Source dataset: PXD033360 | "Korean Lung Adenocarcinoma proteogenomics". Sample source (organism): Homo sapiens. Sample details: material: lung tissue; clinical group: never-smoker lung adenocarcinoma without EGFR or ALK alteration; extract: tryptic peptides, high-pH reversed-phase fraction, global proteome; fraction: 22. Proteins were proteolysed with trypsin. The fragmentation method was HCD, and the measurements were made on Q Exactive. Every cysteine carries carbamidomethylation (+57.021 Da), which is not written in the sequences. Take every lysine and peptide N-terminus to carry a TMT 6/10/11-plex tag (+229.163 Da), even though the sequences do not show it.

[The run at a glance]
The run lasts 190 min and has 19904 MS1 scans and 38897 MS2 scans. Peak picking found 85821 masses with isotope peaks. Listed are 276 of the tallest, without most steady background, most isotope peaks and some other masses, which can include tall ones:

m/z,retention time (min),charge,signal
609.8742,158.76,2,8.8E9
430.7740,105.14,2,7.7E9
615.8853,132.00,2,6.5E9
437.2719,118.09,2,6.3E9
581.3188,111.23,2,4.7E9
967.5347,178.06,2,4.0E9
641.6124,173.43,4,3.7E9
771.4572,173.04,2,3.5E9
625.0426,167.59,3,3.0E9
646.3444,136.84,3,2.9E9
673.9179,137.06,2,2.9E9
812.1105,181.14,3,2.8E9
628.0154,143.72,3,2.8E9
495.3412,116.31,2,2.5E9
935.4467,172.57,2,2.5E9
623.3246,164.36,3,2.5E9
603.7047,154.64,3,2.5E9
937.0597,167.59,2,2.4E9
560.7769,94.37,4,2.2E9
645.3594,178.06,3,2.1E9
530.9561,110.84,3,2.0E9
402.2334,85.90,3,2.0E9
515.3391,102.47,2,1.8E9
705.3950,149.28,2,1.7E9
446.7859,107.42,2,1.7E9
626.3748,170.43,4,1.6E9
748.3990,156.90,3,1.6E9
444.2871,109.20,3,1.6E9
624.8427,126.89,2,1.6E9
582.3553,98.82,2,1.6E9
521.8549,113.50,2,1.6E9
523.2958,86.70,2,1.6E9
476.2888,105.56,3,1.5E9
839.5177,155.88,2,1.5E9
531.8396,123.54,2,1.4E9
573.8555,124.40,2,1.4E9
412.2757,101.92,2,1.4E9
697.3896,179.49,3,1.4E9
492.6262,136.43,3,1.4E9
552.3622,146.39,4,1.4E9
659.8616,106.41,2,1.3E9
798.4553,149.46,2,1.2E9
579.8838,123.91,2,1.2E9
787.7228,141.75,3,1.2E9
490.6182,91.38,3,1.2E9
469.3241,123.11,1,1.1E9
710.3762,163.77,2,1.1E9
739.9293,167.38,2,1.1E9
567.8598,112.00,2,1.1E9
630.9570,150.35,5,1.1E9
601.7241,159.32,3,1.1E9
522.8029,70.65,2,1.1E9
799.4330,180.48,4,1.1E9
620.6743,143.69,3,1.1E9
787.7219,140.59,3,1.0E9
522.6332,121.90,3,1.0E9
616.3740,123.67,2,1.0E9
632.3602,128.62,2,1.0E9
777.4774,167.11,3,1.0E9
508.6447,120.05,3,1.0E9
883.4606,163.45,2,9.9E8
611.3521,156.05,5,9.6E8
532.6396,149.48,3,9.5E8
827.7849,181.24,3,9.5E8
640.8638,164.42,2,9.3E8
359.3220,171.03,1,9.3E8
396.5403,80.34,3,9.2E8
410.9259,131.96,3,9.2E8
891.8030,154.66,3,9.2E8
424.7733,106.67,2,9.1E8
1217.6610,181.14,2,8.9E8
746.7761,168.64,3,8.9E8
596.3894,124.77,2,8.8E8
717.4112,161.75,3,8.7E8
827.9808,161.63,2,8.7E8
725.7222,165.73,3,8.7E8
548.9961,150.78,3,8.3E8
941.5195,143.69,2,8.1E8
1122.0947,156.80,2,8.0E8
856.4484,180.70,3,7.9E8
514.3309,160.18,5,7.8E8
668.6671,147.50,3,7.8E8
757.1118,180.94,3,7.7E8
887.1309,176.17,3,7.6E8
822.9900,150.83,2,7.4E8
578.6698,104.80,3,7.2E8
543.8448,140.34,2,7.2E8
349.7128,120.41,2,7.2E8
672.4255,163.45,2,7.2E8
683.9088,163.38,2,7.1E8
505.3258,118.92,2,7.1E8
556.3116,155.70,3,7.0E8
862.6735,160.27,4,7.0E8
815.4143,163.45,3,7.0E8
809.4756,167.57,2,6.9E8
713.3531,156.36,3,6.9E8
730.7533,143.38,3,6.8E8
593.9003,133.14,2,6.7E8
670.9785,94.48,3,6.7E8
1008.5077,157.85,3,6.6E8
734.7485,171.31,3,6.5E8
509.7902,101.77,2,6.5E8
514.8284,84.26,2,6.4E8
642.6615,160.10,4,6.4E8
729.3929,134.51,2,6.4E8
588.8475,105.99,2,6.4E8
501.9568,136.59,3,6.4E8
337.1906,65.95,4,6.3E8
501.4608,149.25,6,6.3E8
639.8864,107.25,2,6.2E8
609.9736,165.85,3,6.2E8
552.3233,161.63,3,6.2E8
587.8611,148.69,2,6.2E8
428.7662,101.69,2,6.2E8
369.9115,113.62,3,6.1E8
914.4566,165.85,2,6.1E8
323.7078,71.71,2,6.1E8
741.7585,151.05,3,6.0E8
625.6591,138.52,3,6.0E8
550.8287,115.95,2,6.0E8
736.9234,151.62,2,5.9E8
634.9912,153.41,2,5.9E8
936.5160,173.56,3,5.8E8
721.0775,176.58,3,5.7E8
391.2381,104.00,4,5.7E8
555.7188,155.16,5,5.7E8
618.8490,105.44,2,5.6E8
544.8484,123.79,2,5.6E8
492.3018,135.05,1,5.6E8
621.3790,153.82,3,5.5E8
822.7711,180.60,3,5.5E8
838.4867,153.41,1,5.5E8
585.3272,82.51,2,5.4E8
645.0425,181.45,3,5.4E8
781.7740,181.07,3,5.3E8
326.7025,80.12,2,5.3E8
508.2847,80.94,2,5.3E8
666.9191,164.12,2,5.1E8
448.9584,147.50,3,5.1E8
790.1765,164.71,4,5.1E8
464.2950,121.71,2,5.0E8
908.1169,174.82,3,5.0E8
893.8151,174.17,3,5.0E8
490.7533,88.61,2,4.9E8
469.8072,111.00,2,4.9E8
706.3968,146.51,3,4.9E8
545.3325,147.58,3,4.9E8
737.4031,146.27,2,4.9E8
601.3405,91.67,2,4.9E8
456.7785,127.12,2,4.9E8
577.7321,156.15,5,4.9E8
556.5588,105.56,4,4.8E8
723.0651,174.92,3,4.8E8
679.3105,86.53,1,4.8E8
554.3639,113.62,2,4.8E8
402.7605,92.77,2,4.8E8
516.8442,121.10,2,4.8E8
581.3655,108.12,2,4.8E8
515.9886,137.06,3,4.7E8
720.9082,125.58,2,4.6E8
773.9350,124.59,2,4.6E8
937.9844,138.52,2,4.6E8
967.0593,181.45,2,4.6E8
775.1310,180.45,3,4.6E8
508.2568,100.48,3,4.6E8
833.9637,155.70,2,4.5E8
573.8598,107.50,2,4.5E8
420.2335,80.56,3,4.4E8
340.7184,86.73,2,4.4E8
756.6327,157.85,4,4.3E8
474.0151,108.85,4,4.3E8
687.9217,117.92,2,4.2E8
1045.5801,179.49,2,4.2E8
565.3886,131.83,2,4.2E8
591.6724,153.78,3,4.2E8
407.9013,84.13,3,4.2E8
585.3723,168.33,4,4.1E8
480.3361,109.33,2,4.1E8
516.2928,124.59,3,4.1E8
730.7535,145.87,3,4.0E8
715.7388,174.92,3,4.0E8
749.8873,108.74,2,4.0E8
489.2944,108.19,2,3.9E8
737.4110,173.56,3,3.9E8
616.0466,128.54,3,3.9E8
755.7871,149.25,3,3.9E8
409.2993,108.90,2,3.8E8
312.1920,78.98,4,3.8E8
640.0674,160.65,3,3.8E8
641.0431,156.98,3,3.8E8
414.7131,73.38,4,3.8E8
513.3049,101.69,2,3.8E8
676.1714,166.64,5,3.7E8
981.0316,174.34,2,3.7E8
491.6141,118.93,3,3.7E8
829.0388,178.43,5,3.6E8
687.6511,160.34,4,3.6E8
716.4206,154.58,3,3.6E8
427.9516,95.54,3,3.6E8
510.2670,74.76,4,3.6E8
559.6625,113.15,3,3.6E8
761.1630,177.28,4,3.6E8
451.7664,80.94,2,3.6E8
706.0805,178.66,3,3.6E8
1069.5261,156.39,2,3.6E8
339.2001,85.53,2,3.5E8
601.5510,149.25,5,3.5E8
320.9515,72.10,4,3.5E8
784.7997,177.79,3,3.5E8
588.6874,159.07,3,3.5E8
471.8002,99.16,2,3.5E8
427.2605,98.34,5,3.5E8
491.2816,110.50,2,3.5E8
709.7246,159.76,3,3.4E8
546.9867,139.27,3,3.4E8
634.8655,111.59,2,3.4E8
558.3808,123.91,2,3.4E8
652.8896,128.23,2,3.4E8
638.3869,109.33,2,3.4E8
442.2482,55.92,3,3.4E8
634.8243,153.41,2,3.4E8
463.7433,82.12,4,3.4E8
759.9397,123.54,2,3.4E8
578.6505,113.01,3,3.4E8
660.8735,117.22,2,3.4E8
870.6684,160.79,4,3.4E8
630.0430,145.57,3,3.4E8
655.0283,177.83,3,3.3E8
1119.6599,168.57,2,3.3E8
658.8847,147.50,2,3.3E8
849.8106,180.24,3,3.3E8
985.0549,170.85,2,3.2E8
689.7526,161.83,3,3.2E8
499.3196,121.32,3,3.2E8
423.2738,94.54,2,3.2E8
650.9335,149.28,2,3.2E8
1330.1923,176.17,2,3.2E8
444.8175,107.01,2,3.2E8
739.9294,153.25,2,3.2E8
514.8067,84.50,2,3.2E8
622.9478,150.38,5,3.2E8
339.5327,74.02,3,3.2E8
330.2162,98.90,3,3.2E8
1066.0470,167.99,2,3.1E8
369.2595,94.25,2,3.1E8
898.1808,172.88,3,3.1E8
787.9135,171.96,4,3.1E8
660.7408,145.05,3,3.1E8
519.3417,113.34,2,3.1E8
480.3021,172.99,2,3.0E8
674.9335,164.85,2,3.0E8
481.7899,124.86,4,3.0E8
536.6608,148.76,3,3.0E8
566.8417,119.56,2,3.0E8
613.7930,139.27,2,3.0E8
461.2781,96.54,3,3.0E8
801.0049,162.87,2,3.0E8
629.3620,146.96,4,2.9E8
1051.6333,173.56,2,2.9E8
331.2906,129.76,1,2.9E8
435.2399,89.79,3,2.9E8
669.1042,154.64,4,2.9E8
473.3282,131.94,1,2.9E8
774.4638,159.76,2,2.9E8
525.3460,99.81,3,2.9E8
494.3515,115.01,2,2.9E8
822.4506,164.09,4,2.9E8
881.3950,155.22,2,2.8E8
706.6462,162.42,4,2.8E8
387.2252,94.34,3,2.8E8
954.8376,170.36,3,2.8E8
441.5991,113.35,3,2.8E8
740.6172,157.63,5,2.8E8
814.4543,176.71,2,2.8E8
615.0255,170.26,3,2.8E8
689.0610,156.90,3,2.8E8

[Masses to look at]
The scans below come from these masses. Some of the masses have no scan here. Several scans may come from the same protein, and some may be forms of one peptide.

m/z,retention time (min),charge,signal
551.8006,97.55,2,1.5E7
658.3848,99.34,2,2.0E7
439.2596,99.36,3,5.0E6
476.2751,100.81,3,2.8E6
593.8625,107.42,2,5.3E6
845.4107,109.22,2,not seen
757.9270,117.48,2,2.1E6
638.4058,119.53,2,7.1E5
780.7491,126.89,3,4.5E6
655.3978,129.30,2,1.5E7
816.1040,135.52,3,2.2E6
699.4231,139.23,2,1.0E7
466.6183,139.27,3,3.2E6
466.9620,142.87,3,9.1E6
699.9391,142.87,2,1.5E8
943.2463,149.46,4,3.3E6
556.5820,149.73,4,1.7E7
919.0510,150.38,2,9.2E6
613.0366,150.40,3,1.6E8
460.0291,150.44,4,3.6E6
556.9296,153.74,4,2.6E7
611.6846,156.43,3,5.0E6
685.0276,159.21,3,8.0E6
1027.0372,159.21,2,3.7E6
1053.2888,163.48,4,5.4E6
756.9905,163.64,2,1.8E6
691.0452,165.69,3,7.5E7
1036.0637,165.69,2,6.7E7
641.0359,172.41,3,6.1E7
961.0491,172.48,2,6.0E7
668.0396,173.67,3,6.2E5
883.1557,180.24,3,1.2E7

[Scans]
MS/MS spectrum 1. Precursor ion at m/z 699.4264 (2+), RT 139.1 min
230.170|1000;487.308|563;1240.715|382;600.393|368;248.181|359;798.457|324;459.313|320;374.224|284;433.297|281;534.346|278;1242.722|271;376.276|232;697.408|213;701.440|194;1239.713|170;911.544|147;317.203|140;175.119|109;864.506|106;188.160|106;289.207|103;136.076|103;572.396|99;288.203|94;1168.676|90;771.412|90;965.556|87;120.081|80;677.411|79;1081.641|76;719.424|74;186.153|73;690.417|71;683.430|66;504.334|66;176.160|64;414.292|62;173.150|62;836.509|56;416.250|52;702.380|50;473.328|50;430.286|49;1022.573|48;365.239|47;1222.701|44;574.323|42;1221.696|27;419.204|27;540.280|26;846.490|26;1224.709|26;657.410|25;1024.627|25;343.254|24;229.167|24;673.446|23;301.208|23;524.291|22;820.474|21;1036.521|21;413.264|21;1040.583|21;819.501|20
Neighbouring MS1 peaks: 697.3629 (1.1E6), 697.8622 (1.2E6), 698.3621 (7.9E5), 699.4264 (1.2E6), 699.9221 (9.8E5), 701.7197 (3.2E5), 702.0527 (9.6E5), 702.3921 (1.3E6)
Candidate sequences:
#1 SGLLTYTGK [99%]
Source protein: NADH-cytochrome b5 reductase 1 (CYB5R1, Q9UHQ9)
Matched peaks: intact tag at 230.17, b3 at 487.31, b4 at 600.39, y5 at 798.46, a3 at 459.31, b2 at 374.22, y2 at 433.30, y3 at 534.35, y1 at 376.28, y4 at 697.41, b5 at 701.44, y6 at 911.54, b1 at 317.20, b6 at 864.51, a1 at 289.21, Y immonium at 136.08, a4 at 572.40, b7 at 965.56, y8 at 1081.64, precursor-H2O 2+ at 690.42, b5-H2O at 683.43, a6 at 836.51, b8 at 1022.57, b6-H2O at 846.49, y7 at 1024.63, a5 at 673.45

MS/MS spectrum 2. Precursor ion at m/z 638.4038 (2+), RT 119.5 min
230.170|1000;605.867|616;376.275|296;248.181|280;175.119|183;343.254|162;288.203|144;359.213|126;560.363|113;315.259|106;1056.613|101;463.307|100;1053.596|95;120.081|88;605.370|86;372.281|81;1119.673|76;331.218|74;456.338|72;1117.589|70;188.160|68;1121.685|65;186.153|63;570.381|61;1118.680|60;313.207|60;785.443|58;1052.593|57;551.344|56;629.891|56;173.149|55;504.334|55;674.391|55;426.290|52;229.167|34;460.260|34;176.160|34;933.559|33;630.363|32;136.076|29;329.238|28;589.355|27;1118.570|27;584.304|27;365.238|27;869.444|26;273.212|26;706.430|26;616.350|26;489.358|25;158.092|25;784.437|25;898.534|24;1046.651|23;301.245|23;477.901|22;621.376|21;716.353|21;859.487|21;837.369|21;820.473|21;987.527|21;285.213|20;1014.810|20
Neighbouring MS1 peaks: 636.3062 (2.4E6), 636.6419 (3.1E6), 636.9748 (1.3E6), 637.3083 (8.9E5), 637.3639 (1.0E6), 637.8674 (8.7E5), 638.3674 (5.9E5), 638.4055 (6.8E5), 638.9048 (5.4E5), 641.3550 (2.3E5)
Candidate sequences:
#1 LLNTTQK [99%]
Source protein: Dystonin (DST, Q03001)
Matched peaks: intact tag at 230.17, y1 at 376.28, b1 at 343.25, a1 at 315.26, b2 at 456.34, b3 at 570.38, precursor-NH3 2+ at 629.89, y2 at 504.33, y6 at 933.56, y4 at 706.43, y5 at 820.47

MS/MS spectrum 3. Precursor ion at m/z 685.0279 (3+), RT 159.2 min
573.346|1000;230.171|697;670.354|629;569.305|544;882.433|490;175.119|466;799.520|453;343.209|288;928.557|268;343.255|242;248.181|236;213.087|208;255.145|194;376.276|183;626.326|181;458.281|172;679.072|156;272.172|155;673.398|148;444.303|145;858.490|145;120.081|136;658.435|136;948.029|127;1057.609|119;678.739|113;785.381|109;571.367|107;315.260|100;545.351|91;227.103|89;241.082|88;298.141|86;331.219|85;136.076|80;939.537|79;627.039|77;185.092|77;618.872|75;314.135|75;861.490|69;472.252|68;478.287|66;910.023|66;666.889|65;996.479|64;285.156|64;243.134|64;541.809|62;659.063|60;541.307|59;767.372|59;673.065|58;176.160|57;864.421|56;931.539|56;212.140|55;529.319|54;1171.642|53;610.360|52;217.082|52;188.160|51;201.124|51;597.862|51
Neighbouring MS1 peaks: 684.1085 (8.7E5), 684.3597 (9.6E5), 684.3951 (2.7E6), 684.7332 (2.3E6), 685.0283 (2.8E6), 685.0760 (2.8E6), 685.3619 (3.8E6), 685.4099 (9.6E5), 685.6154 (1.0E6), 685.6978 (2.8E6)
Candidate sequences:
#1 LTELLEENPDTPEAPR [99%]
Source protein: Dystonin (DST, Q03001)
Matched peaks: b3 at 573.35, intact tag at 230.17, y6 at 670.35, y5 at 569.31, y8 at 882.43, y1 at 175.12, b5 at 799.52, y3 at 343.21, b6 at 928.56, b1 at 343.26, int(PD) at 213.09, y2-NH3 at 255.15, y2 at 272.17, b2 at 444.30, b7 at 1057.61, y7 at 785.38, a1 at 315.26, a3 at 545.35, int(PE) at 227.10, int(PEA) at 298.14, int(PD-CO) at 185.09, int(PDT) at 314.14, y4 at 472.25, y9 at 996.48, y5 2+ at 285.16, int(EL) at 243.13, y7-H2O at 767.37, y8-H2O at 864.42, b8 at 1171.64, int(DT) at 217.08

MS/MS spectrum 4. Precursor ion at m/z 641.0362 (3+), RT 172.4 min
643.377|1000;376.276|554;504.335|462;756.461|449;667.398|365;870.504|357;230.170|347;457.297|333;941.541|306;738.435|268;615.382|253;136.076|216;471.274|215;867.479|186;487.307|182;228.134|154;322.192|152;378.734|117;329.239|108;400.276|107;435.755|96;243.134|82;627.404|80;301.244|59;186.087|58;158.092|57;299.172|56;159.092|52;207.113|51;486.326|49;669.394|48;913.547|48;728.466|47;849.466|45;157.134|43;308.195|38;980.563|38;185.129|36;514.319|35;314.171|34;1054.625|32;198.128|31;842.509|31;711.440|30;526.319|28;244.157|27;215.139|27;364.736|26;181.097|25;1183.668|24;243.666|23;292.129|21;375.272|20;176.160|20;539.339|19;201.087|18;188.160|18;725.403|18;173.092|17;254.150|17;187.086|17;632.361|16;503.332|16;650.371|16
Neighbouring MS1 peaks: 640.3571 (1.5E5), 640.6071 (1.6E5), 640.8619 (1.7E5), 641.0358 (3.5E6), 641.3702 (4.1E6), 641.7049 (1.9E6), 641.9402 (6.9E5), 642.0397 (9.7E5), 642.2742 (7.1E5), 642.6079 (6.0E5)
Candidate sequences:
#1 VAGWINALEAYQK [99%]
Source protein: Cytosolic non-specific dipeptidase (CNDP2, Q96KP4)
Matched peaks: b4 at 643.38, y1 at 376.28, y2 at 504.34, b5 at 756.46, y3 at 667.40, b6 at 870.50, intact tag at 230.17, b3 at 457.30, b7 at 941.54, y4 at 738.44, a4 at 615.38, Y immonium at 136.08, y5 at 867.48, y2-NH3 at 487.31, int(IN) at 228.13, b1 at 329.24, b2 at 400.28, int(LE) at 243.13, a1 at 301.24, int(NA) at 186.09, int(NA-CO) at 158.09, int(INA) at 299.17, W immonium at 159.09, y2-H2O at 486.33, a7 at 913.55, a5 at 728.47, y5-H2O at 849.47, int(AL-CO) at 157.13, y6 at 980.56, int(AL) at 185.13, int(ALE) at 314.17, b8 at 1054.63, a6 at 842.51, y2-NH3 2+ at 244.16, int(LE-CO) at 215.14, b9 at 1183.67, int(YQ) at 292.13, int(EA) at 201.09, int(EA-CO) at 173.09, y3-NH3 at 650.37

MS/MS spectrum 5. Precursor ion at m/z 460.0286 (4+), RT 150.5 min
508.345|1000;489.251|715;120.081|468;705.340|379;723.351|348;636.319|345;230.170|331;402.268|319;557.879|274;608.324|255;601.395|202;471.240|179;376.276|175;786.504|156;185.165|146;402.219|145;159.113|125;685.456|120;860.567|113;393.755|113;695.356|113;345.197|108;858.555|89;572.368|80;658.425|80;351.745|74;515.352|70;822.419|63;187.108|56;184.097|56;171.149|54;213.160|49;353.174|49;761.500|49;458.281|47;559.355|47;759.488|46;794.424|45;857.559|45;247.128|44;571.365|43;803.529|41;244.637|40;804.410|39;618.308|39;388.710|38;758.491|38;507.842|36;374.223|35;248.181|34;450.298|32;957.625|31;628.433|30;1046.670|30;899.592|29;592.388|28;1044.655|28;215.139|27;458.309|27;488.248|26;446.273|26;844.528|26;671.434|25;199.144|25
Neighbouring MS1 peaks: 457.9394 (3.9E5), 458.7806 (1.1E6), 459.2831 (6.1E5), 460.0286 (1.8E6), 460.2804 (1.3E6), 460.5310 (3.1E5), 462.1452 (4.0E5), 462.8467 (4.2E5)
Candidate sequences:
#1 DGSFSVVITGLRK [99%]
Source protein: Polymeric immunoglobulin receptor (PIGR, P01833)
Matched peaks: y7 2+ at 508.35, b3 at 489.25, F immonium at 120.08, b5-H2O at 705.34, b5 at 723.35, b4 at 636.32, intact tag at 230.17, y5 2+ at 402.27, y8 2+ at 557.88, a4 at 608.32, y9 2+ at 601.40, b3-H2O at 471.24, y1 at 376.28, y5-NH3 at 786.50, int(VI-CO) at 185.17, b2 at 402.22, int(SV-CO) at 159.11, y4-NH3 at 685.46, y5-NH3 2+ at 393.76, a5 at 695.36, b1 at 345.20, y4 2+ at 351.75, y2-NH3 at 515.35, b6 at 822.42, int(SV) at 187.11, int(VV-CO) at 171.15, int(VI) at 213.16, a6 at 794.42, y5 at 803.53, b6-H2O at 804.41, b4-H2O at 618.31, a2 at 374.22, y6-NH3 2+ at 450.30, y3-NH3 at 628.43, y6-NH3 at 899.59, y9-H2O 2+ at 592.39, int(IT) at 215.14, int(VV) at 199.14

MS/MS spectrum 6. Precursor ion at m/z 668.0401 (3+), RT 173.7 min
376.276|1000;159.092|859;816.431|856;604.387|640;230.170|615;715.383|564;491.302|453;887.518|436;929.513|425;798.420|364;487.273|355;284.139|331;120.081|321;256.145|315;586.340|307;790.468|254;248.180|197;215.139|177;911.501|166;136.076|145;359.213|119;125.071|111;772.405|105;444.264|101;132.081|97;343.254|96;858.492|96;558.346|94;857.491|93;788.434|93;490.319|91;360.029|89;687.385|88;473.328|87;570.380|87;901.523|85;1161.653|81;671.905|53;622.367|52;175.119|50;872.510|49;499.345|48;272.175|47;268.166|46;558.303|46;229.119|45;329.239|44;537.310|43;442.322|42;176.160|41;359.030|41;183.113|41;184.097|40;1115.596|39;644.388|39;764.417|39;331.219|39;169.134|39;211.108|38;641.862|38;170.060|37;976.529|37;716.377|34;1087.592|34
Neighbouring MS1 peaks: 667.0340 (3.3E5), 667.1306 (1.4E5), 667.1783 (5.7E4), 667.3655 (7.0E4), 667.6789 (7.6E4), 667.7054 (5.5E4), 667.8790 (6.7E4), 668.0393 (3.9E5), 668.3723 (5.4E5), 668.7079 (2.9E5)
Candidate sequences:
#1 EQVETLWPWIDK [99%]
Source protein: Dystonin (DST, Q03001)
Matched peaks: y1 at 376.28, W immonium at 159.09, b5 at 816.43, y3 at 604.39, intact tag at 230.17, b4 at 715.38, y2 at 491.30, y5 at 887.52, b6 at 929.51, b5-H2O at 798.42, b2 at 487.27, int(WP) at 284.14, int(WP-CO) at 256.15, b3 at 586.34, y4 at 790.47, int(TL) at 215.14, b6-H2O at 911.50, b1 at 359.21, y5 2+ at 444.26, a3 at 558.35, a5 at 788.43, a4 at 687.39, a6 at 901.52, int(VE) at 229.12, b7 at 1115.60, a1 at 331.22, int(VE-H2O) at 211.11

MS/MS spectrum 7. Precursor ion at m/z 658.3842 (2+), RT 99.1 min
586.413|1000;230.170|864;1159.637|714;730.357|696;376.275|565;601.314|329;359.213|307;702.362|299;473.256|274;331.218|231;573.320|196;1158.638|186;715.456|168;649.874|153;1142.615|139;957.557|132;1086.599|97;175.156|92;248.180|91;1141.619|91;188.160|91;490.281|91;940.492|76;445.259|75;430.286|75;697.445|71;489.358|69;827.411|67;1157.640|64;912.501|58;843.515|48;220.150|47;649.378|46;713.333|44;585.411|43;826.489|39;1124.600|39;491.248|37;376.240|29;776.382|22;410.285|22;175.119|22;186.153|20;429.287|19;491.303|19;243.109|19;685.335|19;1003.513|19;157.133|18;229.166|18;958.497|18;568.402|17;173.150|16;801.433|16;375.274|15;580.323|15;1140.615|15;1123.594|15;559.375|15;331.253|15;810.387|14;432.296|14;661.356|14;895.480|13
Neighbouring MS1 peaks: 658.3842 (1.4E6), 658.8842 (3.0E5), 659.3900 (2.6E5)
Candidate sequences:
#1 ENQEPLK [99%]
Source protein: Nestin (NES, P48681)
Matched peaks: y3 at 586.41, intact tag at 230.17, b4 at 730.36, y1 at 376.28, b3 at 601.31, b1 at 359.21, a4 at 702.36, b2 at 473.26, a1 at 331.22, a3 at 573.32, y4 at 715.46, precursor-NH3 2+ at 649.87, y6 at 957.56, b6 at 940.49, a2 at 445.26, y4-H2O at 697.45, y2 at 489.36, b5 at 827.41, a6 at 912.50, y5 at 843.52, precursor-H2O 2+ at 649.38, b4-NH3 at 713.33, y5-NH3 at 826.49, int(NQ) at 243.11, y3-H2O at 568.40, b5-NH3 at 810.39

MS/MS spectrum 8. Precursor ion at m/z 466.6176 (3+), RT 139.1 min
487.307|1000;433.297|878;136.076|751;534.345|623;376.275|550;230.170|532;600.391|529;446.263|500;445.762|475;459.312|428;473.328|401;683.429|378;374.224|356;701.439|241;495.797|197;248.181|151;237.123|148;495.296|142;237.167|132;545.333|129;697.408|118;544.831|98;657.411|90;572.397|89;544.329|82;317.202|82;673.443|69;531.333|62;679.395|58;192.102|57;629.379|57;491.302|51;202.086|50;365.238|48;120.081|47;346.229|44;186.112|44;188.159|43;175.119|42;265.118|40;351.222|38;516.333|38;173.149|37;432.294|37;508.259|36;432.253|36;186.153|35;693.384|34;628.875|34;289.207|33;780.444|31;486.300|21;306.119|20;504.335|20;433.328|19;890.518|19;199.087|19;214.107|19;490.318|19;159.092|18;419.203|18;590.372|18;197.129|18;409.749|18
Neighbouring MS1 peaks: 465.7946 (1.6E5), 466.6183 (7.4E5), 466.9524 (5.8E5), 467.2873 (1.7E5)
Same neutral mass as scan 1, at another charge and at about the same time. The peaks in common include scan 1's b2, b3, b4, b5, y1, y2, y3 and y4.
Candidate sequences:
#1 SGLLTYTGK [99%]
Source protein: NADH-cytochrome b5 reductase 1 (CYB5R1, Q9UHQ9)
Matched peaks: b3 at 487.31, y2 at 433.30, Y immonium at 136.08, y3 at 534.35, y1 at 376.28, intact tag at 230.17, b4 at 600.39, a3 at 459.31, b5-H2O at 683.43, b2 at 374.22, b5 at 701.44, int(TY-CO) at 237.12, y4 at 697.41, a4 at 572.40, b1 at 317.20, a5 at 673.44, y4-H2O at 679.40, a2 at 346.23, int(TY) at 265.12, y3-H2O at 516.33, a1 at 289.21, y5-H2O at 780.44

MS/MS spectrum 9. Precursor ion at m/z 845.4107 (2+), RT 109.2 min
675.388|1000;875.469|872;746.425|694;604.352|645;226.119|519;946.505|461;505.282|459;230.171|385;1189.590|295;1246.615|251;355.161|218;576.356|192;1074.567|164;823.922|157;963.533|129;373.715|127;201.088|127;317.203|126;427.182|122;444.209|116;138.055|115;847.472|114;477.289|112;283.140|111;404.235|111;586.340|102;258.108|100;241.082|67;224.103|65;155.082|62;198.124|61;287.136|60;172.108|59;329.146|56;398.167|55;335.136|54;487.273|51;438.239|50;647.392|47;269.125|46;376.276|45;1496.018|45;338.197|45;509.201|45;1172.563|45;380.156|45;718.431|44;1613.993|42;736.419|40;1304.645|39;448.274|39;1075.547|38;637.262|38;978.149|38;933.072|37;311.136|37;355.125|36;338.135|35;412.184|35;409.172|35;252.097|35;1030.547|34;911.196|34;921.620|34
Candidate sequences:
#1 SSTVAAEAQDGPQEA [99%]
Source protein: Polymeric immunoglobulin receptor (PIGR, P01833)
Matched peaks: b5 at 675.39, b7 at 875.47, b6 at 746.43, b4 at 604.35, int(PQ) at 226.12, b8 at 946.51, b3 at 505.28, intact tag at 230.17, b10 at 1189.59, b11 at 1246.62, int(PQE) at 355.16, a4 at 576.36, b9 at 1074.57, y2-H2O at 201.09, b1 at 317.20, y4-NH3 at 427.18, y4 at 444.21, a7 at 847.47, a3 at 477.29, int(GPQ) at 283.14, b2 at 404.24, b4-H2O at 586.34, int(QE) at 258.11, int(GP) at 155.08, int(PQ-CO) at 198.12, y3-H2O at 329.15, int(QDGP) at 398.17, b3-H2O at 487.27, a5 at 647.39, b10-NH3 at 1172.56, a6 at 718.43, int(GPQE) at 412.18

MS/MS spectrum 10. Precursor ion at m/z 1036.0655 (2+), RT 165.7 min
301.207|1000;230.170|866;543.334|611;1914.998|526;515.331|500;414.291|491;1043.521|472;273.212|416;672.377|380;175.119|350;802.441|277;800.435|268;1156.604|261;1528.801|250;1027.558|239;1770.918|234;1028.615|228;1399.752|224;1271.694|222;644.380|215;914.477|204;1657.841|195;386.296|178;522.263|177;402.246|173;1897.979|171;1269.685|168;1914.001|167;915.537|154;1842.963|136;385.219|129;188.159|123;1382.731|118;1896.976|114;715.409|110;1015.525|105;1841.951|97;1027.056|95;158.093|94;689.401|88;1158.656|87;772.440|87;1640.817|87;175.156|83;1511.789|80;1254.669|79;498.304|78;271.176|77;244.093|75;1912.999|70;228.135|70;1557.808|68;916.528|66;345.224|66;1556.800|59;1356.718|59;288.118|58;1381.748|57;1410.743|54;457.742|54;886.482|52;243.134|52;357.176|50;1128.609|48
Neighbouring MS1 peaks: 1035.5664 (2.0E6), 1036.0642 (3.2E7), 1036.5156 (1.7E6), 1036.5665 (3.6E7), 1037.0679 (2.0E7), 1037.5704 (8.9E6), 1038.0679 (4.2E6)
Candidate sequences:
#1 ALEEQNELLSAELGGLR [99%]
Source protein: Nestin (NES, P48681)
Matched peaks: b1 at 301.21, intact tag at 230.17, b3 at 543.33, y5 at 515.33, b2 at 414.29, b7 at 1043.52, a1 at 273.21, b4 at 672.38, y1 at 175.12, y8 at 802.44, b5 at 800.44, b8 at 1156.60, y14 at 1528.80, precursor-NH3 2+ at 1027.56, y16 at 1770.92, y10 at 1028.62, y13 at 1399.75, y12 at 1271.69, a4 at 644.38, b6 at 914.48, y15 at 1657.84, a2 at 386.30, y4 at 402.25, b9 at 1269.69, y4-NH3 at 385.22, y13-NH3 at 1382.73, y7 at 715.41, a7 at 1015.53, precursor-H2O 2+ at 1027.06, y1-NH3 at 158.09, a5 at 772.44, y15-NH3 at 1640.82, y12-NH3 at 1254.67, y5-NH3 at 498.30, y2-NH3 at 271.18, int(NE) at 244.09, int(LGG) at 228.14, b12 isotope at 1557.81, y3 at 345.22, b12 at 1556.80, b10 at 1356.72, int(SAE) at 288.12, y13-H2O at 1381.75, b11-NH3 at 1410.74, a6 at 886.48, int(LE) at 243.13, int(NEL) at 357.18, a8 at 1128.61

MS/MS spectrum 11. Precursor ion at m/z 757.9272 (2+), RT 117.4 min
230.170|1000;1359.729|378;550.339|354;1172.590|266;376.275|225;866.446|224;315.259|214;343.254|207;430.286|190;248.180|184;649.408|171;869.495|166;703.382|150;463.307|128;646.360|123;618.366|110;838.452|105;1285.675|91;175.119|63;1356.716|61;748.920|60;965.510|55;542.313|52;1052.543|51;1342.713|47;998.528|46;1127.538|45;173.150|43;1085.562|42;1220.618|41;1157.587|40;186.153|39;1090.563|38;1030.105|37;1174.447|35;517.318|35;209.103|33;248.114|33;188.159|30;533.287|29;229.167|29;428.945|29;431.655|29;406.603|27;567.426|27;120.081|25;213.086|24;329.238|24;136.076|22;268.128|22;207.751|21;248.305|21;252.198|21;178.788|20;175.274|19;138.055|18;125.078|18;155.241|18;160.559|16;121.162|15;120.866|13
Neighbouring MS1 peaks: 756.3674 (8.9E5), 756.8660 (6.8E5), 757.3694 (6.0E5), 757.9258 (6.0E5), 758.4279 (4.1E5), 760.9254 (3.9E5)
Candidate sequences:
#1 ISSEGYVSSK [99%]
Source protein: Polymeric immunoglobulin receptor (PIGR, P01833)
Matched peaks: intact tag at 230.17, y3 at 550.34, y9 at 1172.59, y1 at 376.28, b6 at 866.45, a1 at 315.26, b1 at 343.25, b2 at 430.29, y4 at 649.41, y6 at 869.50, b5 at 703.38, y2 at 463.31, b4 at 646.36, a4 at 618.37, a6 at 838.45, precursor-H2O 2+ at 748.92, b7 at 965.51, b8 at 1052.54, y7 at 998.53, y8 at 1085.56, b3 at 517.32, Y immonium at 136.08

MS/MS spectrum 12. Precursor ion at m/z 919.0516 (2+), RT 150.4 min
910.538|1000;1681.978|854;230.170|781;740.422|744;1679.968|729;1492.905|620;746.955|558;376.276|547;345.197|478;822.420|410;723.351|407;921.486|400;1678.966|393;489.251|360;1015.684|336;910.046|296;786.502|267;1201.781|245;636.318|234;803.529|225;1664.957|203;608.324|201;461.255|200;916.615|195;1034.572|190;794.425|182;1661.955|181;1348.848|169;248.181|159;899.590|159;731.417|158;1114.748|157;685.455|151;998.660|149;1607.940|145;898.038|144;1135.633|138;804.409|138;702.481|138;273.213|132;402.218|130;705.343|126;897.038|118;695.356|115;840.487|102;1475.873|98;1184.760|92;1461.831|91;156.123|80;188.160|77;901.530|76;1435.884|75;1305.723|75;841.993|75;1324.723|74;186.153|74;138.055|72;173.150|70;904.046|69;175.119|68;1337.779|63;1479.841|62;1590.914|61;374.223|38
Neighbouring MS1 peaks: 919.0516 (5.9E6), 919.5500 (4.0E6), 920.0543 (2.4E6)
Same neutral mass as scan 5, in a different charge state and at about the same time. The peaks in common include scan 5's b1, b2, b3, b4, b5, b6, y1 and y5.
Candidate sequences:
#1 DGSFSVVITGLRK [99%]
Source protein: Polymeric immunoglobulin receptor (PIGR, P01833)
Matched peaks: precursor-NH3 2+ at 910.54, intact tag at 230.17, y12 at 1492.91, y12 2+ at 746.96, y1 at 376.28, b1 at 345.20, b6 at 822.42, b5 at 723.35, b7 at 921.49, b3 at 489.25, y7 at 1015.68, precursor-H2O 2+ at 910.05, y5-NH3 at 786.50, y9 at 1201.78, b4 at 636.32, y5 at 803.53, a4 at 608.32, a3 at 461.26, y6 at 916.62, b8 at 1034.57, a6 at 794.43, y10 at 1348.85, y6-NH3 at 899.59, b12 2+ at 731.42, y8 at 1114.75, y4-NH3 at 685.46, y7-NH3 at 998.66, b6-H2O at 804.41, y4 at 702.48, b2 at 402.22, b5-H2O at 705.34, a5 at 695.36, y12-NH3 at 1475.87, y9-NH3 at 1184.76, b12 at 1461.83, y11 at 1435.88, b11 at 1305.72, a2 at 374.22

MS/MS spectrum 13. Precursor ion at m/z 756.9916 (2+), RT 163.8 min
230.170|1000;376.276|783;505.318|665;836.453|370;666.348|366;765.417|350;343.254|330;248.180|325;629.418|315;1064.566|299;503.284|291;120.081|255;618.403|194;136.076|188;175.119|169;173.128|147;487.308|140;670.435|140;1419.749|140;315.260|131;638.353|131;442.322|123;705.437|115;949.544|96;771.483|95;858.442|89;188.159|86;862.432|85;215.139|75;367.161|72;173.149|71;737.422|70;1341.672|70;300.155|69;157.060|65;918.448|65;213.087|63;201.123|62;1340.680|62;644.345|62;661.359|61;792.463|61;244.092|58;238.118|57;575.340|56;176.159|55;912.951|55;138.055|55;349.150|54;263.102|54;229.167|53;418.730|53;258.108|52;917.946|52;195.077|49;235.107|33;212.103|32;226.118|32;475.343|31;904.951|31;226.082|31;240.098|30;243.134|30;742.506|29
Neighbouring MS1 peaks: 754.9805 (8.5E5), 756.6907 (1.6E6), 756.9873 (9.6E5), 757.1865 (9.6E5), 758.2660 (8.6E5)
Candidate sequences:
#1 LVLDTLPGVK [99%]
Source protein: Regulator of G-protein signaling 14 (RGS14, O43566)
Matched peaks: intact tag at 230.17, y1 at 376.28, b1 at 343.25, y4 at 629.42, b4 at 670.44, a1 at 315.26, b2 at 442.32, b5 at 771.48, y2 at 475.34, y5 at 742.51

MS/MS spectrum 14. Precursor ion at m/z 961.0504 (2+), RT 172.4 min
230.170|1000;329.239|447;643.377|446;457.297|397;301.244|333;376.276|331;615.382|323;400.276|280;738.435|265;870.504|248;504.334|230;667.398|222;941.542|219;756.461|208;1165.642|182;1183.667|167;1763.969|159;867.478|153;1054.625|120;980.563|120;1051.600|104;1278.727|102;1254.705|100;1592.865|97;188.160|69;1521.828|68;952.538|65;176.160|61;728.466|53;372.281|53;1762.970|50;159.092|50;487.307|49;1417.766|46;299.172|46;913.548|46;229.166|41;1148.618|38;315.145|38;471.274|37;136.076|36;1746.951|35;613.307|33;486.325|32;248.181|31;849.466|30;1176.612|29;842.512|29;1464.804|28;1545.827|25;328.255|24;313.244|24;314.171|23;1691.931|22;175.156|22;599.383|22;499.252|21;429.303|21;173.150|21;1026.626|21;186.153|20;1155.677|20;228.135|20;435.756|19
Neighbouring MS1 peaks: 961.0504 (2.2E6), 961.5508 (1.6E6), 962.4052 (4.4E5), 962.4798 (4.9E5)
Same neutral mass as scan 4, at another charge and at about the same time. Recurring here: scan 4's b8, b9, y1, y2, y3, y4, y5 and y6.
Candidate sequences:
#1 VAGWINALEAYQK [99%]
Source protein: Cytosolic non-specific dipeptidase (CNDP2, Q96KP4)
Matched peaks: intact tag at 230.17, b1 at 329.24, b4 at 643.38, b3 at 457.30, a1 at 301.24, y1 at 376.28, a4 at 615.38, b2 at 400.28, y4 at 738.44, b6 at 870.50, y2 at 504.33, y3 at 667.40, b7 at 941.54, b5 at 756.46, y8 at 1165.64, b9 at 1183.67, y5 at 867.48, b8 at 1054.63, y6 at 980.56, y7 at 1051.60, y9 at 1278.73, b10 at 1254.71, y12 at 1592.87, y11 at 1521.83, precursor-NH3 2+ at 952.54, a5 at 728.47, a2 at 372.28, W immonium at 159.09, y2-NH3 at 487.31, b11 at 1417.77, int(INA) at 299.17, a7 at 913.55, y8-NH3 at 1148.62, int(AGW) at 315.15, Y immonium at 136.08, y2-H2O at 486.33, y5-H2O at 849.47, a6 at 842.51, y10 at 1464.80, b12 at 1545.83, int(ALE) at 314.17, a3 at 429.30, a8 at 1026.63, a9 at 1155.68, int(IN) at 228.14

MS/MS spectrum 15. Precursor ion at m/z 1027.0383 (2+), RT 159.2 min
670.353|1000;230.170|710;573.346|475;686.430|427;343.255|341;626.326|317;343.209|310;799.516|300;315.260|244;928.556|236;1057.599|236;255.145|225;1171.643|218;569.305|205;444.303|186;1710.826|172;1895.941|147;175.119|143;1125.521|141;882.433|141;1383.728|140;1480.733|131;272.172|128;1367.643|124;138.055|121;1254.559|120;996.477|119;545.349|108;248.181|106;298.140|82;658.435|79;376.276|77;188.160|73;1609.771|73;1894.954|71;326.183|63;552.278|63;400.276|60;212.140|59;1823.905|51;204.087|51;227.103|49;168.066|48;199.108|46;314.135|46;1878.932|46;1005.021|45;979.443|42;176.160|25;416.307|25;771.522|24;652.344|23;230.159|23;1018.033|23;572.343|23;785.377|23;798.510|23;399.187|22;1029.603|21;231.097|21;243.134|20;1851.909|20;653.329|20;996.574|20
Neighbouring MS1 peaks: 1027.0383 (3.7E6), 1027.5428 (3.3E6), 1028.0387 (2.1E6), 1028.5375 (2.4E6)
Same neutral mass as scan 3, at another charge and at about the same time. The peaks in common include scan 3's y1, y2, y3, y5, y6, y7, y8 and y9.
Candidate sequences:
#1 LTELLEENPDTPEAPR [99%]
Source protein: Dystonin (DST, Q03001)
Matched peaks: y6 at 670.35, intact tag at 230.17, b3 at 573.35, b4 at 686.43, b1 at 343.26, y3 at 343.21, b5 at 799.52, a1 at 315.26, b6 at 928.56, b7 at 1057.60, y2-NH3 at 255.15, b8 at 1171.64, y5 at 569.31, b2 at 444.30, y15 at 1710.83, y1 at 175.12, y10 at 1125.52, y8 at 882.43, b10 at 1383.73, y13 at 1480.73, y2 at 272.17, y12 at 1367.64, y11 at 1254.56, y9 at 996.48, a3 at 545.35, int(PEA) at 298.14, a4 at 658.44, y14 at 1609.77, y3-NH3 at 326.18, y5-NH3 at 552.28, int(PE) at 227.10, int(TP) at 199.11, int(PDT) at 314.14, y9-NH3 at 979.44, a2 at 416.31, a5 at 771.52, y6-H2O at 652.34, precursor-H2O 2+ at 1018.03, y7 at 785.38, int(TPEA) at 399.19, a7 at 1029.60, int(TE) at 231.10, int(EL) at 243.13, y6-NH3 at 653.33

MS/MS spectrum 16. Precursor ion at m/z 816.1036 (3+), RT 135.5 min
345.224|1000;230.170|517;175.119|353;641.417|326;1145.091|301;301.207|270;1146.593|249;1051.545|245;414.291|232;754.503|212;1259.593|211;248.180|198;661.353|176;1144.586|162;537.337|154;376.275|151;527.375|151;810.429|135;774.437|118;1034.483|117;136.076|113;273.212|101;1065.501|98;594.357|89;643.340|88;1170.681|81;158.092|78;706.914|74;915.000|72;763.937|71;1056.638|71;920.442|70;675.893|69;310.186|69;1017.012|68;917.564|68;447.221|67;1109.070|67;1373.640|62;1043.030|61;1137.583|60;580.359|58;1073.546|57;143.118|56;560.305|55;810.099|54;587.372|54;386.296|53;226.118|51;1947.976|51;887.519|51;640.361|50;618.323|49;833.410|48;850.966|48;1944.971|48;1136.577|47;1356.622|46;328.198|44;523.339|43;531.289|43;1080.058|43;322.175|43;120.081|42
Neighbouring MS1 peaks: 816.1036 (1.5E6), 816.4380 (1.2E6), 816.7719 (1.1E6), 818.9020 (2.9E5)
Candidate sequences:
#1 ALLNIYRNPQNSSQSADGLR [99%]
Source protein: Splicing factor U2AF 35 kDa subunit (U2AF1, Q01081)
Matched peaks: y3 at 345.22, intact tag at 230.17, y1 at 175.12, b4 at 641.42, b1 at 301.21, b17 2+ at 1051.55, b2 at 414.29, b5 at 754.50, y12 at 1259.59, b7 2+ at 537.34, b3 at 527.38, precursor-NH3 3+ at 810.43, y10 at 1034.48, Y immonium at 136.08, a1 at 273.21, b8 2+ at 594.36, b8-NH3 at 1170.68, y1-NH3 at 158.09, b10 2+ at 706.91, b14 2+ at 915.00, b11 2+ at 763.94, b7-NH3 at 1056.64, y9 at 920.44, y18 2+ at 1017.01, b6 at 917.56, y13 at 1373.64, b17-NH3 2+ at 1043.03, y19 2+ at 1073.55, precursor-H2O 3+ at 810.10, a2 at 386.30, int(PQ) at 226.12, y6 at 618.32, y8 at 833.41, b13 2+ at 850.97, y13-NH3 at 1356.62, y3-NH3 at 328.20, y5 at 531.29, b18 2+ at 1080.06

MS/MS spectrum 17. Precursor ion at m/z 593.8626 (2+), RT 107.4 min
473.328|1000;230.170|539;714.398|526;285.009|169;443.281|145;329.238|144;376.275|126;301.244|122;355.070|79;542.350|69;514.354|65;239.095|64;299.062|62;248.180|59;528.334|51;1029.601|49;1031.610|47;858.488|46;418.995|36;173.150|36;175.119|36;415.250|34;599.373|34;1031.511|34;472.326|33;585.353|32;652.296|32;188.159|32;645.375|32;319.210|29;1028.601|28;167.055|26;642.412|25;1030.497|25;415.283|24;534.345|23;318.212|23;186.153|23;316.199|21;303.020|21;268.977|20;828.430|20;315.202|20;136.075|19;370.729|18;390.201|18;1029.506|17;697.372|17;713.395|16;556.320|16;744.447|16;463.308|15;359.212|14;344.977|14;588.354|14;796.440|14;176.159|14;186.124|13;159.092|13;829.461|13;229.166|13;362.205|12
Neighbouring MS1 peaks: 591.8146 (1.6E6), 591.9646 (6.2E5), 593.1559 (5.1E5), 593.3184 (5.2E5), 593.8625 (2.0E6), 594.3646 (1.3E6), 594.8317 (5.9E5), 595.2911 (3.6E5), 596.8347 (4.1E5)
Candidate sequences:
#1 VNVGDPK [99%]
Source protein: Complement C2 (C2, P06681)
Matched peaks: y2 at 473.33, intact tag at 230.17, b5 at 714.40, b2 at 443.28, b1 at 329.24, y1 at 376.28, a1 at 301.24, b3 at 542.35, a3 at 514.35, y6 at 858.49, b4 at 599.37, precursor-NH3 2+ at 585.35, y4 at 645.38, a2 at 415.28, b5-NH3 at 697.37, y5 at 744.45, y3 at 588.35

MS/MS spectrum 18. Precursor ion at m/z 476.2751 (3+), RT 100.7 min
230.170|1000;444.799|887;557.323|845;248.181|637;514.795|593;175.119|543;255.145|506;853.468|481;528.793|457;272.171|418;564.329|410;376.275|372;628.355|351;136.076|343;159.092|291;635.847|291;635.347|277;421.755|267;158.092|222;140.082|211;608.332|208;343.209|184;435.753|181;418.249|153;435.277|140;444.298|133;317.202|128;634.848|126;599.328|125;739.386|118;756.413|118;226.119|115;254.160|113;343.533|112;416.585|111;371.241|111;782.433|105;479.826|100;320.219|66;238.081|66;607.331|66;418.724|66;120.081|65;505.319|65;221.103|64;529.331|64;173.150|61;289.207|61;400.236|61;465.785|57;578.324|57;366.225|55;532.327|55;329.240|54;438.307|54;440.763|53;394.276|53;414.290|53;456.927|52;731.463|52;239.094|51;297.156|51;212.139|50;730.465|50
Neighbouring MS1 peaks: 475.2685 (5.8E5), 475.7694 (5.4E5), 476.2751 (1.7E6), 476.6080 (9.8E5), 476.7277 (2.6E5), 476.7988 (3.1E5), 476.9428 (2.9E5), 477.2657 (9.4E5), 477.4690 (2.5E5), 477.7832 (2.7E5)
Candidate sequences:
#1 STRPQAWVPR [99%]
Source protein: PHD finger protein 14 (PHF14, O94880)
Matched peaks: intact tag at 230.17, y4 at 557.32, y1 at 175.12, y2-NH3 at 255.15, y7 at 853.47, b7 2+ at 528.79, y2 at 272.17, y5 at 628.36, W immonium at 159.09, y1-NH3 at 158.09, b6 2+ at 435.75, b2 at 418.25, b1 at 317.20, y6-NH3 at 739.39, y6 at 756.41, y2-H2O at 254.16, y3 at 371.24, b5-NH3 at 782.43, y7-NH3 2+ at 418.72, a1 at 289.21, b5 2+ at 400.24, b8 2+ at 578.32, int(PQA) at 297.16

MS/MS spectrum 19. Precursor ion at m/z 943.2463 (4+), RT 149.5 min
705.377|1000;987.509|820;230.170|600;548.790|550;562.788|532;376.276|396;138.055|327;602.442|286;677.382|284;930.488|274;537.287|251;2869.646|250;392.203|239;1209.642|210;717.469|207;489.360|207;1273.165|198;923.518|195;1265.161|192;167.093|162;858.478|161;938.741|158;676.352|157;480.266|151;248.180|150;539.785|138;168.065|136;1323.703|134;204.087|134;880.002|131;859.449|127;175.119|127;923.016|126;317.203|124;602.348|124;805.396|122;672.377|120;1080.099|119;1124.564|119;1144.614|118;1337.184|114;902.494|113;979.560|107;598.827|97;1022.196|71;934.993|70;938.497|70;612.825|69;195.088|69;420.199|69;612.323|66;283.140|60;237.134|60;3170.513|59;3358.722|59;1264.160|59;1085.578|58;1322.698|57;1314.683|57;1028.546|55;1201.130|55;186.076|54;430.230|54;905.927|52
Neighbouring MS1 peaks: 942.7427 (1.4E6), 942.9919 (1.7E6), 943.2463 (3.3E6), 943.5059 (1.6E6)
Candidate sequences:
#1 SYGPAPGAGHVQEESNLSLQALESRQDDILK via the M+2 peak [99%]
Source protein: Aminoacyl tRNA synthase complex-interacting multifunctional protein 2 (AIMP2, Q13155)
Matched peaks: b5 at 705.38, b9 at 987.51, intact tag at 230.17, b10 2+ at 562.79, y1 at 376.28, y3 at 602.44, a5 at 677.38, b8 at 930.49, b3 at 537.29, y4 at 717.47, y2 at 489.36, y20 2+ at 1273.17, y14 2+ isotope at 923.52, int(GH-CO) at 167.09, precursor-NH3 4+ isotope at 938.74, b12 2+ at 676.35, b2 at 480.27, b7 at 859.45, y14 2+ at 923.02, b1 at 317.20, y8 2+ at 602.35, b14 2+ at 805.40, y17 2+ at 1080.10, b10 at 1124.56, y18 2+ at 1144.61, a8 at 902.49, y15 2+ at 979.56, precursor-NH3 4+ at 938.50, b11 2+ isotope at 612.83, int(GH) at 195.09, int(PGAGH) at 420.20, b11 2+ at 612.32, int(PGAG) at 283.14, int(HV) at 237.13, y20-H2O 2+ at 1264.16, y21 2+ at 1322.70, b16 2+ at 905.93

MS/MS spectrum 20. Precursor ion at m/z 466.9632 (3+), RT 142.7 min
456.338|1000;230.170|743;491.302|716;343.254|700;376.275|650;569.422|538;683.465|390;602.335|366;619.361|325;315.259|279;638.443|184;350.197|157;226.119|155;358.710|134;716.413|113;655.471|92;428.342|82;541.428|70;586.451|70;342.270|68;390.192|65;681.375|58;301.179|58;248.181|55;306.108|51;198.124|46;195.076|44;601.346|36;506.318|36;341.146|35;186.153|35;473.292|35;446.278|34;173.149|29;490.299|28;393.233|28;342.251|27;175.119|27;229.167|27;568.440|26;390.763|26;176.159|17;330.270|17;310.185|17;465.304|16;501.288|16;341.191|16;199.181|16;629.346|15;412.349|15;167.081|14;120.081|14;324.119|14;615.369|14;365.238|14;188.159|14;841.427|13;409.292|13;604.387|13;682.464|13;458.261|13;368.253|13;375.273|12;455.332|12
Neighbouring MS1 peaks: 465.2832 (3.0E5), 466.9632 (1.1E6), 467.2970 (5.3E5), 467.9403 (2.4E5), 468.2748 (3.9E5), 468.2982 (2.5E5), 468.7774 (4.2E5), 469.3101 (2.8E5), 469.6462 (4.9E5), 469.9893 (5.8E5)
Candidate sequences:
#1 ILLNPQDK [99%]
Source protein: Polymeric immunoglobulin receptor (PIGR, P01833)
Matched peaks: b2 at 456.34, intact tag at 230.17, y2 at 491.30, b1 at 343.25, y1 at 376.28, b3 at 569.42, b4 at 683.47, y3-NH3 at 602.34, y3 at 619.36, a1 at 315.26, y4-NH3 2+ at 350.20, int(PQ) at 226.12, y4 2+ at 358.71, y4 at 716.41, a4 at 655.47, a2 at 428.34, a3 at 541.43, y3-H2O 2+ at 301.18, int(PQ-CO) at 198.12, y3-H2O at 601.35, int(PQD) at 341.15, y2-H2O at 473.29, y3 2+ at 310.19

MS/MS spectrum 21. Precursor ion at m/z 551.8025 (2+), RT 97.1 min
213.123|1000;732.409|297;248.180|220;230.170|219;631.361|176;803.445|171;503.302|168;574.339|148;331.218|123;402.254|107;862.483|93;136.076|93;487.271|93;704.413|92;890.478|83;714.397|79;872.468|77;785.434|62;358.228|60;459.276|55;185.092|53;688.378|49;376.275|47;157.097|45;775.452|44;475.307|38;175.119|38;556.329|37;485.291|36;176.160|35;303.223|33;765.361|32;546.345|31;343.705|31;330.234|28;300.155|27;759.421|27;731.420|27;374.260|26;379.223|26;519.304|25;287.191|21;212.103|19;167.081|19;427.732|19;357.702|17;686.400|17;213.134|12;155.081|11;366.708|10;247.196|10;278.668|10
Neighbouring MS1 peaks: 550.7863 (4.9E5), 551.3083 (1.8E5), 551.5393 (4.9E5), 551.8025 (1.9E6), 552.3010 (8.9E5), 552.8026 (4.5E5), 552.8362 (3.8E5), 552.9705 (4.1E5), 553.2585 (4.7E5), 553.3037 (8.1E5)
Candidate sequences:
#1 TATAGTASPP [99%]
Source protein: Monoglyceride lipase (MGLL, Q99685)
Matched peaks: y2 at 213.12, b6 at 732.41, intact tag at 230.17, b5 at 631.36, b7 at 803.45, b3 at 503.30, b4 at 574.34, b1 at 331.22, b2 at 402.25, a8 at 862.48, a6 at 704.41, b8 at 890.48, b6-H2O at 714.40, b8-H2O at 872.47, b7-H2O at 785.43, int(SP) at 185.09, int(SP-CO) at 157.10, a7 at 775.45, a3 at 475.31, b4-H2O at 556.33, b3-H2O at 485.29, a1 at 303.22, a4 at 546.35, y3 at 300.16, a2 at 374.26, int(SP-H2O) at 167.08

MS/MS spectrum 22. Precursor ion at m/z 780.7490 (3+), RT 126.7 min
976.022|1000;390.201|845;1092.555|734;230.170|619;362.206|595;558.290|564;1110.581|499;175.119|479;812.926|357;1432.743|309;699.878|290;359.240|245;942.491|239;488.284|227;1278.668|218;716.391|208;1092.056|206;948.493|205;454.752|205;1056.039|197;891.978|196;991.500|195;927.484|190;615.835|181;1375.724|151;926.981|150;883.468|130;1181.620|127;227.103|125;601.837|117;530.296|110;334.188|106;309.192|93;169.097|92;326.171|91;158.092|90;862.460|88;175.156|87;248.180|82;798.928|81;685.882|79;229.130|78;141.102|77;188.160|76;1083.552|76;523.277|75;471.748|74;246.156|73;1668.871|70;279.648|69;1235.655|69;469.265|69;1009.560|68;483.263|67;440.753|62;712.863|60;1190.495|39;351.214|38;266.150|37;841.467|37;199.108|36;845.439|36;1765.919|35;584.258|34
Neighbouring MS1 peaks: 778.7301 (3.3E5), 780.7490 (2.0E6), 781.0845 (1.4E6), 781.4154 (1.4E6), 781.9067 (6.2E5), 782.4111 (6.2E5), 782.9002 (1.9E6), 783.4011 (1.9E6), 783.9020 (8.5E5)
Candidate sequences:
#1 CPAPPRGPPAPAPEVEELAR [99%]
Source protein: Nestin (NES, P48681)
Matched peaks: y19 2+ at 976.02, b1 at 390.20, intact tag at 230.17, a1 at 362.21, b3 at 558.29, y10 at 1110.58, y1 at 175.12, b14 2+ at 812.93, y14 at 1432.74, b12 2+ at 699.88, y3 at 359.24, y8 at 942.49, y4 at 488.28, y12 at 1278.67, y6 at 716.39, b7-NH3 at 948.49, b6 2+ at 454.75, y17 2+ at 891.98, b17 2+ at 991.50, b16 2+ isotope at 927.48, b10 2+ at 615.84, y13 at 1375.72, b16 2+ at 926.98, y17-NH3 2+ at 883.47, y11 at 1181.62, int(PE) at 227.10, a3 at 530.30, int(PA) at 169.10, int(PEV) at 326.17, y1-NH3 at 158.09, b15 2+ at 862.46, y2-NH3 at 229.13, int(PA-CO) at 141.10, b8-NH3 2+ at 523.28, y8 2+ at 471.75, y2 at 246.16, y16-NH3 at 1668.87, b7 2+ at 483.26, int(PPR) at 351.21, int(PAP) at 266.15, int(PE-CO) at 199.11, y7 at 845.44, y17-NH3 at 1765.92, int(PEVEE) at 584.26

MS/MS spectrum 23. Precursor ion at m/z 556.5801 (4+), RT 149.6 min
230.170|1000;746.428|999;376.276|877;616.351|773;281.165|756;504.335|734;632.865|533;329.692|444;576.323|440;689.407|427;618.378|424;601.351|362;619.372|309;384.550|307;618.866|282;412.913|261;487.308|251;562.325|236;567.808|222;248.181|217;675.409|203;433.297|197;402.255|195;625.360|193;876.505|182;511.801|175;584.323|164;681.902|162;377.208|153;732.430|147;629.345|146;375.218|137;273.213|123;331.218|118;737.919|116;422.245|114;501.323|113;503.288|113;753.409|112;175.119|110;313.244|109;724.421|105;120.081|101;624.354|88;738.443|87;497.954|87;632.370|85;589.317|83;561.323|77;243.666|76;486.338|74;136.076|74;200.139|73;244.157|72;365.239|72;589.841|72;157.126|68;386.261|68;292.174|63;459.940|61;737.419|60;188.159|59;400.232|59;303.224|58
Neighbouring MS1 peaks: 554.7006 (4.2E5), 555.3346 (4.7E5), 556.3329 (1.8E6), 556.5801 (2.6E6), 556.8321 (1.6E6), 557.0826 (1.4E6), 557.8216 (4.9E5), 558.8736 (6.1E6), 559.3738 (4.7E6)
Candidate sequences:
#1 TAVDHIREILNINQK via the M+1 peak [98%]
Source protein: Complement C2 (C2, P06681)
Matched peaks: intact tag at 230.17, b11 2+ at 746.43, y1 at 376.28, b4 at 616.35, y2 at 504.34, b9 2+ at 632.87, b8 2+ at 576.32, b10 2+ at 689.41, y3 at 618.38, y3-NH3 at 601.35, b8 3+ at 384.55, y2-NH3 at 487.31, b8-NH3 2+ at 567.81, b2 at 402.26, b7 2+ at 511.80, b5 2+ at 377.21, b1 at 331.22, b11-NH3 2+ at 737.92, b9 3+ at 422.25, b3 at 501.32, b7-NH3 2+ at 503.29, b5 at 753.41, b9-NH3 2+ at 624.35, b11 3+ at 497.95, y2-NH3 2+ at 244.16, b10 3+ at 459.94, b11-H2O 2+ at 737.42, a1 at 303.22

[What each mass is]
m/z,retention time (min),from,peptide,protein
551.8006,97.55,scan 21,TATAGTASPP,MGLL
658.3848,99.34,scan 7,ENQEPLK,NES
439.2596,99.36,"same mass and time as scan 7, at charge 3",ENQEPLK,NES
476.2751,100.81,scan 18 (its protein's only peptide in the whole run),STRPQAWVPR,PHF14 (rests on one peptide)
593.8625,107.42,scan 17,VNVGDPK,C2
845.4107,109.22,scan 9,SSTVAAEAQDGPQEA,PIGR
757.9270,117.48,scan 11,ISSEGYVSSK,PIGR
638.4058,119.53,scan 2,LLNTTQK,DST
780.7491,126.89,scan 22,CPAPPRGPPAPAPEVEELAR,NES
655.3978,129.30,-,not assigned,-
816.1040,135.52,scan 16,ALLNIYRNPQNSSQSADGLR,U2AF1
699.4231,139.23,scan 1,SGLLTYTGK,CYB5R1
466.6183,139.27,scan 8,SGLLTYTGK,CYB5R1
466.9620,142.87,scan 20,ILLNPQDK,PIGR
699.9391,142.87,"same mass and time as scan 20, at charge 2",ILLNPQDK,PIGR
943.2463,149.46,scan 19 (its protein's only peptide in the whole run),SYGPAPGAGHVQEESNLSLQALESRQDDILK via the M+2 peak,AIMP2 (rests on one peptide)
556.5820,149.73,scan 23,TAVDHIREILNINQK via the M+1 peak,C2
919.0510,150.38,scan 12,DGSFSVVITGLRK,PIGR
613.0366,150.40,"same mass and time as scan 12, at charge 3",DGSFSVVITGLRK,PIGR
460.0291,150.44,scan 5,DGSFSVVITGLRK,PIGR
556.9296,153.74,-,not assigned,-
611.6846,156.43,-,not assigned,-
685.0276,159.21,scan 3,LTELLEENPDTPEAPR,DST
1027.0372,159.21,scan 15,LTELLEENPDTPEAPR,DST
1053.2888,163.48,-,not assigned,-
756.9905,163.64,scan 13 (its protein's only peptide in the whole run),LVLDTLPGVK,RGS14 (rests on one peptide)
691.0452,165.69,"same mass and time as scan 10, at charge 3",ALEEQNELLSAELGGLR,NES
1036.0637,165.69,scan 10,ALEEQNELLSAELGGLR,NES
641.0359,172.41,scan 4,VAGWINALEAYQK,CNDP2
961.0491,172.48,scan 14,VAGWINALEAYQK,CNDP2
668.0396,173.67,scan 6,EQVETLWPWIDK,DST
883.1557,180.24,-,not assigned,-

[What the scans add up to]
- Scans 2, 3, 6 and 15: 3 peptides of Dystonin (DST, Q03001). These scans cover residues 3600-3606, 4579-4594 and 4962-4973 of its 7570 residues.
- Scans 5, 9, 11, 12 and 20: 4 peptides of Polymeric immunoglobulin receptor (PIGR, P01833). These scans cover residues 68-77, 297-317 and 750-764 of its 764 residues.
- Scans 7, 10 and 22: 3 peptides of Nestin (NES, P48681). These scans cover residues 28-44, 161-180 and 717-723 of its 1621 residues.
- Scans 17 and 23: 2 peptides of Complement C2 (C2, P06681). These scans cover residues 387-401 and 520-526 of its 752 residues.